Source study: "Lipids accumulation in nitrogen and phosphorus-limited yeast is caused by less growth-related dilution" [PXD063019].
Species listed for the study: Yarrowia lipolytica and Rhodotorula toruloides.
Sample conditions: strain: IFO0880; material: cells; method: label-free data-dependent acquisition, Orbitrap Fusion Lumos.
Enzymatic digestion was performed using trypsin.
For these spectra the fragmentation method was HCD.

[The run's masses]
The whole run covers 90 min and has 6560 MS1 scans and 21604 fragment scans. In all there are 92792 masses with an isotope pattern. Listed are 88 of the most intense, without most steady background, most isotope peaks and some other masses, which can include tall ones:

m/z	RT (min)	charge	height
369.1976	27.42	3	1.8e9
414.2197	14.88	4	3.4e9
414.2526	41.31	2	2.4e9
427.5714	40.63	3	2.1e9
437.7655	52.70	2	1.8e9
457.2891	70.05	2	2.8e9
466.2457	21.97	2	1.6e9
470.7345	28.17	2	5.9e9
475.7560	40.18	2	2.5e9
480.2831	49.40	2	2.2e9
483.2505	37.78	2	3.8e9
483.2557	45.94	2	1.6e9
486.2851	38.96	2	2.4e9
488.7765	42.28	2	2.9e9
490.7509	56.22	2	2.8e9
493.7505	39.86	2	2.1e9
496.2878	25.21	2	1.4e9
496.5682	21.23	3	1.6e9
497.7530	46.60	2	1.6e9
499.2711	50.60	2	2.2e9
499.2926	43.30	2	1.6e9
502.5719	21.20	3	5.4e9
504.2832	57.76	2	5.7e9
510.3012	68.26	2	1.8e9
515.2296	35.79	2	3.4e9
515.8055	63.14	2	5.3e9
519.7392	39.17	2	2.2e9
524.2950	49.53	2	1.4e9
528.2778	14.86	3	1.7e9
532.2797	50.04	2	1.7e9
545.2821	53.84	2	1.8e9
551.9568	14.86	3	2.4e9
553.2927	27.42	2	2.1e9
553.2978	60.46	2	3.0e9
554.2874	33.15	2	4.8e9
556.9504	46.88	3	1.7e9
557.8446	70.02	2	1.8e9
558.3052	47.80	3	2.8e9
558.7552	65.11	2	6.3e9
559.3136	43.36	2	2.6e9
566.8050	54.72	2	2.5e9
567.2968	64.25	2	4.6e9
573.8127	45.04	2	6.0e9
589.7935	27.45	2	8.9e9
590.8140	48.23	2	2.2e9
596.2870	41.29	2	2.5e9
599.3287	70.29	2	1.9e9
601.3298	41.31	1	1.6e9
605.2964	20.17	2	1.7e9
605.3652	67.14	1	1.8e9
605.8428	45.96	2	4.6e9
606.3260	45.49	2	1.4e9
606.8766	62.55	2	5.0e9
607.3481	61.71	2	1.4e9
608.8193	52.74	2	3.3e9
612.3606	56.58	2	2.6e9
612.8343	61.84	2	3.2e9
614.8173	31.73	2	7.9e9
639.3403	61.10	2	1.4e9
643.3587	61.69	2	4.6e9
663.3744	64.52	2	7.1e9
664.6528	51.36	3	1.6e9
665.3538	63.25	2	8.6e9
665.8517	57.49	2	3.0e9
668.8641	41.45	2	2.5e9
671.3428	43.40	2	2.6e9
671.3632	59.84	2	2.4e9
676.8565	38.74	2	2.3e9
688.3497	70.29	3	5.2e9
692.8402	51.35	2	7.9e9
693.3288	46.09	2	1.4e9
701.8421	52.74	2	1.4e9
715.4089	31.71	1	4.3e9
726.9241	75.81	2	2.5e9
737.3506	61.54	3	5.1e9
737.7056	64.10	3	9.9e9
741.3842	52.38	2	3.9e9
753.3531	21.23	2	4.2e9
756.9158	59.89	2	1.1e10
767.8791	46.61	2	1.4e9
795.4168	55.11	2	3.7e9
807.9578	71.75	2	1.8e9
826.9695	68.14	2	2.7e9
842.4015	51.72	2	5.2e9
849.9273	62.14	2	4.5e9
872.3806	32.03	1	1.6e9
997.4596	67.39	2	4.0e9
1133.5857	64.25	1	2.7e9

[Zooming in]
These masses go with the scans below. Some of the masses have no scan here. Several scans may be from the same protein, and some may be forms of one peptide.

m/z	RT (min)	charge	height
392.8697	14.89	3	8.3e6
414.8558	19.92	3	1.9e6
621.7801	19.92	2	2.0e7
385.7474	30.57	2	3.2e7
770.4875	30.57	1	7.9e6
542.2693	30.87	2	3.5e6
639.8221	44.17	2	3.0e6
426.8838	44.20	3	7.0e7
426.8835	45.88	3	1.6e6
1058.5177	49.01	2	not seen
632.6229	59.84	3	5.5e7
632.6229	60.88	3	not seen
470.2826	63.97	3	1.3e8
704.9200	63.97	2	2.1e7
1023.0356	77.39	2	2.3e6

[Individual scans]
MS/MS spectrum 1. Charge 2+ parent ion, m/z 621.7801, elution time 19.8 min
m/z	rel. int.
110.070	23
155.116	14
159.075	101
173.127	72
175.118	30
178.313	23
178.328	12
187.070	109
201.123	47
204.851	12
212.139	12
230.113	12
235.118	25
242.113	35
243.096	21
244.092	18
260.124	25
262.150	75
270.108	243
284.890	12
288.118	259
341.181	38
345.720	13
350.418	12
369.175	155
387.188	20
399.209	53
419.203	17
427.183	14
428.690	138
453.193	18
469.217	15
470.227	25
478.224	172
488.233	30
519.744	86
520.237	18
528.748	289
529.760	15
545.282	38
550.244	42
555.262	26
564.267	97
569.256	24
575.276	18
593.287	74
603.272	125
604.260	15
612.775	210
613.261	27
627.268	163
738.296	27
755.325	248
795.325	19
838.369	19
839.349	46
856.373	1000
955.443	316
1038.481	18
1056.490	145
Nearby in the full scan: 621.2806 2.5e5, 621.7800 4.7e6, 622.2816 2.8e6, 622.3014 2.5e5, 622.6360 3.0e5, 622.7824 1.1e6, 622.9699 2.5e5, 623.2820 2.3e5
Peak assignments: y1 = 175.118, y2 = 262.150, y3 = 399.209, y4 = 627.268, y5 = 755.325, y6 = 856.373, y6(2+) = 428.690, y7 = 955.443, y7(2+) = 478.224, y8 = 1056.490, y8(2+) = 528.748, y9(2+) = 564.267, b2 = 187.070, b3 = 288.118, b4 = 387.188, b5 = 488.233, y5-17 = 738.296, y6-18 = 838.369, y6-17 = 839.349, y7-18(2+) = 469.217, y8-18 = 1038.481, y8-18(2+) = 519.744, y8-17(2+) = 520.237, y9-18(2+) = 555.262, b3-18 = 270.108, b4-18 = 369.175, b5-18 = 470.227, a2 = 159.075, a3 = 260.124, parent-18(2+) = 612.775, parent-17(2+) = 613.261, TV-28 internal = 173.127, TV internal = 201.123, TQ internal = 230.113, H immonium = 110.070
Peptide matches:
1. DATVTQC(+125.05)HSR	99%

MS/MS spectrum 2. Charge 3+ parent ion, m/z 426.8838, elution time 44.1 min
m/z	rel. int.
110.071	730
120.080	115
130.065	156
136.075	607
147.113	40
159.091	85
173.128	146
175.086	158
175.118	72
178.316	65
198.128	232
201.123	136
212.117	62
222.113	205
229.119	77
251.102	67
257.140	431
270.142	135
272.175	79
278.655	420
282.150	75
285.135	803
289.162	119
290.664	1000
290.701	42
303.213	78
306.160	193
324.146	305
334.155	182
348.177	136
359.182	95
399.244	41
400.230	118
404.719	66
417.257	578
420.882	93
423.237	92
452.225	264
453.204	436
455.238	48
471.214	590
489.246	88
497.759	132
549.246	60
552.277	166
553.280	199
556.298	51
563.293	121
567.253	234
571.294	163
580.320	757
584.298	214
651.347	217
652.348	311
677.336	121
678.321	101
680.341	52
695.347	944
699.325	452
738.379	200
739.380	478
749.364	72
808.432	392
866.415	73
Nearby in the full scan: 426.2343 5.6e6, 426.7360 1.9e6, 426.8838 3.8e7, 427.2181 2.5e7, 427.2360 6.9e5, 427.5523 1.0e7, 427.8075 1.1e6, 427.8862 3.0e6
Peak assignments: y1 = 147.113, y2 = 303.213, y3 = 417.257, y4 = 580.320, y4(2+) = 290.664, y5 = 695.347, y5(2+) = 348.177, y6 = 808.432, y6(2+) = 404.719, y7(2+) = 497.759, y8(2+) = 571.294, b2 = 285.135, b3 = 471.214, b4 = 584.298, b5 = 699.325, y3-18 = 399.244, y3-17 = 400.230, y4-17 = 563.293, y4-17(2+) = 282.150, y5-18 = 677.336, y5-17 = 678.321, y7-17(2+) = 489.246, b3-18 = 453.204, a2 = 257.140, parent-18(3+) = 420.882, LD-28 internal = 201.123, LD internal = 229.119, FW-28 internal = 306.160, FW internal = 334.155, H immonium = 110.071, F immonium = 120.080, Y immonium = 136.075, W immonium = 159.091
Peptide matches:
1. HFWLDYNRK	99%

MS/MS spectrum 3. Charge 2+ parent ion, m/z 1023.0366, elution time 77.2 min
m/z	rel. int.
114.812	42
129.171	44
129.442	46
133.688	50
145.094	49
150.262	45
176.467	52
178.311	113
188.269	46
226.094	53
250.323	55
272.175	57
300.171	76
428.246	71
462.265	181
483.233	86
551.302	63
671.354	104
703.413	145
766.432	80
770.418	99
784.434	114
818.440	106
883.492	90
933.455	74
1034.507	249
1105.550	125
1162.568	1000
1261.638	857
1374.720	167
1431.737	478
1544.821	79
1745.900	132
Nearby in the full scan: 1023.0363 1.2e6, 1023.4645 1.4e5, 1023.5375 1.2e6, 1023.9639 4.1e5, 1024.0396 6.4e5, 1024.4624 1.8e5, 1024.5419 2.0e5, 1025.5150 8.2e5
Peak assignments: y4 = 462.265, y7 = 703.413, y8 = 818.440, y9 = 933.455, y10 = 1034.507, y11 = 1105.550, y12 = 1162.568, y13 = 1261.638, y14 = 1374.720, y15 = 1431.737, y16 = 1544.821, y19 = 1745.900, b2 = 300.171, b7 = 671.354, b8 = 784.434, b9 = 883.492, b5-18 = 483.233, b8-18 = 766.432, a2 = 272.175
Peptide matches:
1. IWGGSLGIVGATDDGAISTVR	99%

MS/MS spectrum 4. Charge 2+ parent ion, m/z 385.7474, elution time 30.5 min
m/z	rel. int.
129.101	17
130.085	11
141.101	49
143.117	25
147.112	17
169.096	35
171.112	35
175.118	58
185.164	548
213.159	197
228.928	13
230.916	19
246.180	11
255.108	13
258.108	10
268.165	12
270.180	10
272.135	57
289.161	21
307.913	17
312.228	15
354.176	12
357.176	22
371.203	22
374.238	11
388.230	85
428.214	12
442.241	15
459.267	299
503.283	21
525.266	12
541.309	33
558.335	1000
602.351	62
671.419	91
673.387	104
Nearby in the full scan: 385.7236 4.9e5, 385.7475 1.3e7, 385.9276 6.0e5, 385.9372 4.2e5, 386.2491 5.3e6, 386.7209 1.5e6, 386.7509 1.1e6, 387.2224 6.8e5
Peak assignments: y1 = 175.118, y2 = 289.161, y3 = 388.230, y4 = 459.267, y5 = 558.335, y6 = 671.419, b2 = 213.159, b3 = 312.228, y2-17 = 272.135, y3-17 = 371.203, y4-17 = 442.241, y5-17 = 541.309, a2 = 185.164, VA-28 internal = 143.117, VA internal = 171.112, VAV internal = 270.180
Peptide matches:
1. VIVAVNR	99%

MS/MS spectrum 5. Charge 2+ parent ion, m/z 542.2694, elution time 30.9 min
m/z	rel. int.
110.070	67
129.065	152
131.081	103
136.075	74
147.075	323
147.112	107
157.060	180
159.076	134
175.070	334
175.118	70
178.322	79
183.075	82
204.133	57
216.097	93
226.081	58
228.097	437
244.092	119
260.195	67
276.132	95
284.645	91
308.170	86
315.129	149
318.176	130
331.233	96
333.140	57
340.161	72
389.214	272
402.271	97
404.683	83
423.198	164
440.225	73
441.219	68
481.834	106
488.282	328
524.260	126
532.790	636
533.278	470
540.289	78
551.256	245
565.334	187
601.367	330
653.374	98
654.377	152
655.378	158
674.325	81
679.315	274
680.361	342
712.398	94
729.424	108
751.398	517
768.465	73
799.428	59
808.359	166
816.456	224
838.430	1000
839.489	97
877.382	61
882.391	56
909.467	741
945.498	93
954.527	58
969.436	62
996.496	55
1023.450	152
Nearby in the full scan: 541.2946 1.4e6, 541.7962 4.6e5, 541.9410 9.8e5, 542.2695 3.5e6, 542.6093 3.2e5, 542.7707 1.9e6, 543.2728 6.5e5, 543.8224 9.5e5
Peak assignments: y1 = 147.112, y2 = 260.195, y3 = 331.233, y4 = 402.271, y5 = 565.334, y6 = 680.361, y7 = 751.398, y8 = 838.430, y9 = 909.467, y10 = 996.496, b2 = 175.070, b4 = 333.140, b2-18 = 157.060, b3-18 = 228.097, b4-18 = 315.129, a2 = 147.075, SA-28 internal = 131.081, SA internal = 159.076, Y immonium = 136.075
Peptide matches:
1. SSASADYAALK	99%

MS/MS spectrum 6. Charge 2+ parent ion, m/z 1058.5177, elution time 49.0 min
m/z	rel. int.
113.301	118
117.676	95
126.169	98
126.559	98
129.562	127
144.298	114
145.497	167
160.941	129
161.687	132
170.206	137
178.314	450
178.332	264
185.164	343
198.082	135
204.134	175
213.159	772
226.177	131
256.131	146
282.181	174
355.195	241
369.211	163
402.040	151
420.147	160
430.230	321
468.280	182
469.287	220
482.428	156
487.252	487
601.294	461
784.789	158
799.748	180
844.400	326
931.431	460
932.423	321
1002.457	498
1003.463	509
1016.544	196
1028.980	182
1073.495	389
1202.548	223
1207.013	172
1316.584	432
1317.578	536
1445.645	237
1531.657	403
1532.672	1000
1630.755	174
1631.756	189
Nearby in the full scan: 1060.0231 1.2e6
Peak assignments: y2 = 204.134, y4 = 430.230, y5 = 487.252, y6 = 601.294, y8 = 844.400, y9 = 931.431, y10 = 1002.457, y11 = 1073.495, y13 = 1316.584, y15 = 1531.657, y16 = 1630.755, b2 = 213.159, b5-18 = 468.280, a2 = 185.164, y10 13C = 1003.463, y13 13C = 1317.578, y16 13C = 1631.756
Peptide matches:
1. IVVSSVSQDQAASGWNGPEGK	99%

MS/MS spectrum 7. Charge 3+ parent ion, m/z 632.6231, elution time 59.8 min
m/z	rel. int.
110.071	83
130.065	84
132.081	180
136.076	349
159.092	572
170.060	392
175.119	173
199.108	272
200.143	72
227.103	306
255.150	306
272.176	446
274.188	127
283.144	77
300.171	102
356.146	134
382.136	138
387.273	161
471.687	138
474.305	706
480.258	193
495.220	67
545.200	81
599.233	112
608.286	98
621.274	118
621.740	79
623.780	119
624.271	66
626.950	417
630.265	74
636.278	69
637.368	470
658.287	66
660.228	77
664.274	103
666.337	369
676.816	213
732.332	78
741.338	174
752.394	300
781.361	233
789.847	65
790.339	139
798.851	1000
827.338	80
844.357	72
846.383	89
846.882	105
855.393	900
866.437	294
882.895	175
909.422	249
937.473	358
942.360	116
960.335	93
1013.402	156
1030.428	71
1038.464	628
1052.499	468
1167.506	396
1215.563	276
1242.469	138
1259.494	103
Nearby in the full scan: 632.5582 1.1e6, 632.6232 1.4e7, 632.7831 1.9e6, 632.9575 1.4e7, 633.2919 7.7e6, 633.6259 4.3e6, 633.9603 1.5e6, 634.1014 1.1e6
Peak assignments: y1 = 175.119, y2 = 274.188, y3 = 387.273, y4 = 474.305, y5 = 637.368, y6 = 752.394, y7 = 866.437, y8 = 937.473, y9 = 1052.499, y10 = 1215.563, y10(2+) = 608.286, y11(2+) = 676.816, y12(2+) = 741.338, y13(2+) = 798.851, y14(2+) = 855.393, b2 = 300.171, b6 = 844.357, b8 = 1030.428, b10 = 1259.494, y12-18(2+) = 732.332, y13-18(2+) = 789.847, y13-17(2+) = 790.339, y14-18(2+) = 846.383, y14-17(2+) = 846.882, b7-17 = 942.360, b7-17(2+) = 471.687, b8-17 = 1013.402, b10-17 = 1242.469, b10-17(2+) = 621.740, a2 = 272.176, parent-17(3+) = 626.950, DEH internal = 382.136, LDEH internal = 495.220, DEHY internal = 545.200, H immonium = 110.071, Y immonium = 136.076, W immonium = 159.092
Peptide matches:
1. WLDEHYN(+0.98)ANDYSIVR	99%

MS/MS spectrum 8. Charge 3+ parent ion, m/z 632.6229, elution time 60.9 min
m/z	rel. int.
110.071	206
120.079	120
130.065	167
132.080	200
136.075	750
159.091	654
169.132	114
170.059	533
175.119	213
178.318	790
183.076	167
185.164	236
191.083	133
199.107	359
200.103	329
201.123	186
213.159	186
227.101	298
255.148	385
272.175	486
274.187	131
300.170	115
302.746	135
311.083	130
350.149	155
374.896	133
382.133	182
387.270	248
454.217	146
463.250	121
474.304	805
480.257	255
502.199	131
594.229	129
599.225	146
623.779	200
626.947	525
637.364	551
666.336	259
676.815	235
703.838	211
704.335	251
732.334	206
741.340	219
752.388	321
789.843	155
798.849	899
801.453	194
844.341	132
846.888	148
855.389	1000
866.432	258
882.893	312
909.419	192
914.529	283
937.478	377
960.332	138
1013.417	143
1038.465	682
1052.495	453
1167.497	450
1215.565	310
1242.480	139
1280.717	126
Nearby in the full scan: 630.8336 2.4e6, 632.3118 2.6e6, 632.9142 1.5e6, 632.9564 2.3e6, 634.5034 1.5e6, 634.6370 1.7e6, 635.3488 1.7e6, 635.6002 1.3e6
Same precursor as scan 7. The peaks in common include that scan's y7, y8, y9, y10, y11(2+), y12(2+), y13(2+) and y14(2+).
Peak assignments: y1 = 175.119, y2 = 274.187, y3 = 387.270, y4 = 474.304, y5 = 637.364, y6 = 752.388, y7 = 866.432, y8 = 937.478, y9 = 1052.495, y10 = 1215.565, y11(2+) = 676.815, y12(2+) = 741.340, y13(2+) = 798.849, y14(2+) = 855.389, b2 = 300.170, y12-18(2+) = 732.334, y13-18(2+) = 789.843, y14-17(2+) = 846.888, b10-17 = 1242.480, a2 = 272.175, parent-17(3+) = 626.947, IV-28 internal = 185.164, SI internal = 201.123, IV internal = 213.159, DEH internal = 382.133, H immonium = 110.071, Y immonium = 136.075, W immonium = 159.091
Peptide matches:
1. WLDEHYN(+0.98)ANDYSIVR	99%

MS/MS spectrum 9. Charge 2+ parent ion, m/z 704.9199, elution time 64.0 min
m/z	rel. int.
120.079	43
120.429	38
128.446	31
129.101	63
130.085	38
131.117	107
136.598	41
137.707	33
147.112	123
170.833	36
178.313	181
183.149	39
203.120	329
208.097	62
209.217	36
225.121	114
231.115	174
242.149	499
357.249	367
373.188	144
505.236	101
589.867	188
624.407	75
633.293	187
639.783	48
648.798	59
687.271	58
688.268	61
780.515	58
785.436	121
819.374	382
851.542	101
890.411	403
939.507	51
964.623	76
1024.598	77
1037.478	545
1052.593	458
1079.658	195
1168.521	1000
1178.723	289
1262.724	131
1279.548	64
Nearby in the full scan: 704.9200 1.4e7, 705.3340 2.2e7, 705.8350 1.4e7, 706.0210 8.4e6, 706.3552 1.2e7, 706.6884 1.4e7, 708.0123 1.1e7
Peak assignments: y1 = 147.112, y3 = 357.249, y6 = 624.407, y7 = 780.515, y8 = 851.542, y9 = 964.623, y10 = 1079.658, y11 = 1178.723, y11(2+) = 589.867, b2 = 231.115, b7 = 785.436, b9 = 939.507, b10 = 1052.593, b12 = 1262.724, y1-18 = 129.101, y1-17 = 130.085, a2 = 203.120, a10 = 1024.598
Peptide matches:
1. MVVDLARPGIPLK	99%
Looks chimeric with: LQMFAWQSENR (2+), giving b2 = 242.149, b3 = 373.188, y4 = 505.236, y5 = 633.293, y6 = 819.374, y7 = 890.411, y8 = 1037.478, y9 = 1168.521

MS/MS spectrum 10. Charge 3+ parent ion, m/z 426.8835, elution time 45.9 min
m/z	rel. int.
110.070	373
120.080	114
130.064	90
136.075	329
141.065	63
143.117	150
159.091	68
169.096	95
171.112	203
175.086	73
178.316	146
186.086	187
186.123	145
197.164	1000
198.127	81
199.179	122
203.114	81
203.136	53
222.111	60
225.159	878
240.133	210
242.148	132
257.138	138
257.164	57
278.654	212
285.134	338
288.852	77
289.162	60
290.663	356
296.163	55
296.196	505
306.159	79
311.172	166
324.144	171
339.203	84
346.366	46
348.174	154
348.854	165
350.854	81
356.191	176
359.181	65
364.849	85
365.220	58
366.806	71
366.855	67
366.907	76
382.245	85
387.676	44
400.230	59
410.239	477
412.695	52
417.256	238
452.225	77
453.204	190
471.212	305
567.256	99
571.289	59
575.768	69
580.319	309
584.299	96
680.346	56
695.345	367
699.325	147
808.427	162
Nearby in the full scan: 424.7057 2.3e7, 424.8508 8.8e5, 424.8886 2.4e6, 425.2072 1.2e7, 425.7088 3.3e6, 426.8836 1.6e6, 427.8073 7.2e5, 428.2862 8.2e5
The same precursor as scan 2, but 2 min later. Shared peaks include that scan's b5, y3, y4, y4(2+), y5, y5(2+), y6 and y8(2+).
Peak assignments: y3 = 417.256, y4 = 580.319, y4(2+) = 290.663, y5 = 695.345, y5(2+) = 348.174, y6 = 808.427, y8(2+) = 571.289, b2 = 285.134, b3 = 471.212, b4 = 584.299, b5 = 699.325, y3-17 = 400.230, b3-18 = 453.204, a2 = 257.138, H immonium = 110.070, F immonium = 120.080, Y immonium = 136.075, W immonium = 159.091
Peptide matches:
1. HFWLDYNRK	99%

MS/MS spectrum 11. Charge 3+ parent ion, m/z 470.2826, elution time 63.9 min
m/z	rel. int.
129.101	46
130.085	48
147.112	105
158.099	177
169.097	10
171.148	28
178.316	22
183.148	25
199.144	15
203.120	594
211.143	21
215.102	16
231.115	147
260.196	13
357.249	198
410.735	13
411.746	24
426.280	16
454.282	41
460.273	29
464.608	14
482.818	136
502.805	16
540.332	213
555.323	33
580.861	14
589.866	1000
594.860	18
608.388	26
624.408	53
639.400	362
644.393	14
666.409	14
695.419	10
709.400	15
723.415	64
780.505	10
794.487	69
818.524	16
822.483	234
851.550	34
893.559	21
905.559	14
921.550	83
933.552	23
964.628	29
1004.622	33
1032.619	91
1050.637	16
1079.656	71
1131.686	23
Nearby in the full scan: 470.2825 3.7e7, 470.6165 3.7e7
Same neutral mass as scan 9, at another charge and at about the same time. Recurring here: that scan's y1, y3, y6, y7, y8, y9, y10 and y11(2+).
Peak assignments: y1 = 147.112, y2 = 260.196, y3 = 357.249, y6 = 624.408, y7 = 780.505, y8 = 851.550, y8(2+) = 426.280, y9 = 964.628, y9(2+) = 482.818, y10 = 1079.656, y10(2+) = 540.332, y11(2+) = 589.866, y12(2+) = 639.400, b2 = 231.115, y1-18 = 129.101, y1-17 = 130.085, y11-18(2+) = 580.861, a2 = 203.120, parent-17(3+) = 464.608, VV-28 internal = 171.148, IP-28 internal = 183.148, VV internal = 199.144, IP internal = 211.143, VD internal = 215.102
Peptide matches:
1. MVVDLARPGIPLK	99%

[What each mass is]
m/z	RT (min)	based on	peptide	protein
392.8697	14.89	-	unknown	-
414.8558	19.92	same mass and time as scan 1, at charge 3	DATVTQC(+125.05)HSR	C-1-tetrahydrofolate synthase, cytoplasmic (A0A2T0A717)
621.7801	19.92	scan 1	DATVTQC(+125.05)HSR	C-1-tetrahydrofolate synthase, cytoplasmic (A0A2T0A717)
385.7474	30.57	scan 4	VIVAVNR	C-1-tetrahydrofolate synthase, cytoplasmic (A0A2T0A717)
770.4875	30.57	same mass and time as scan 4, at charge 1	VIVAVNR	C-1-tetrahydrofolate synthase, cytoplasmic (A0A2T0A717)
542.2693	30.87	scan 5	SSASADYAALK	Very-long-chain 3-oxoacyl-CoA reductase (A0A2T0A433)
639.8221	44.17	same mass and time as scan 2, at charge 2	HFWLDYNRK	Very-long-chain 3-oxoacyl-CoA reductase (A0A2T0A433)
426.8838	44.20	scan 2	HFWLDYNRK	Very-long-chain 3-oxoacyl-CoA reductase (A0A2T0A433)
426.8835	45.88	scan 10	HFWLDYNRK	Very-long-chain 3-oxoacyl-CoA reductase (A0A2T0A433)
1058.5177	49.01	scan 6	IVVSSVSQDQAASGWNGPEGK	BY PROTMAP: gi|342318945|gb|EGU10900.1| Proteophosphoglycan ppg4 [Rhodotorula glutinis ATCC 204091] (A0A0K3CVX5)
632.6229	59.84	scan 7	WLDEHYN(+0.98)ANDYSIVR	BY PROTMAP: gi|472582181|gb|EMS19877.1| elongation factor 1-gamma [Rhodosporidium toruloides NP11] gi|647399716|emb|CDR44662.1| RHTO0S09e07470g1_1 [Rhodosporidium toruloides] (A0A0K3CLU9)
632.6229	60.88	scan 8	WLDEHYN(+0.98)ANDYSIVR	BY PROTMAP: gi|472582181|gb|EMS19877.1| elongation factor 1-gamma [Rhodosporidium toruloides NP11] gi|647399716|emb|CDR44662.1| RHTO0S09e07470g1_1 [Rhodosporidium toruloides] (A0A0K3CLU9)
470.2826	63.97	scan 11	MVVDLARPGIPLK	Very-long-chain 3-oxoacyl-CoA reductase (A0A2T0A433)
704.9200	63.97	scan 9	MVVDLARPGIPLK	Very-long-chain 3-oxoacyl-CoA reductase (A0A2T0A433)
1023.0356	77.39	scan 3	IWGGSLGIVGATDDGAISTVR	BY PROTMAP: gi|342318945|gb|EGU10900.1| Proteophosphoglycan ppg4 [Rhodotorula glutinis ATCC 204091] (A0A0K3CVX5)

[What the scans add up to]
- Scans 1 and 4: 2 peptides of C-1-tetrahydrofolate synthase, cytoplasmic (AAT19DRAFT_15366, A0A2T0A717). These scans cover residues 259-268 and 828-834 of its 1010 residues.
- Scans 2, 5, 9, 10 and 11: 3 peptides of Very-long-chain 3-oxoacyl-CoA reductase (AAT19DRAFT_16695, A0A2T0A433). These scans cover residues 50-62, 130-140 and 315-323 of its 347 residues.
- Scans 3 and 6: 2 peptides of BY PROTMAP: gi|342318945|gb|EGU10900.1| Proteophosphoglycan ppg4 [Rhodotorula glutinis ATCC 204091] (FGENESH: predicted gene_17.200, A0A0K3CVX5). These scans cover residues 543-563 and 1032-1052 of its 1578 residues.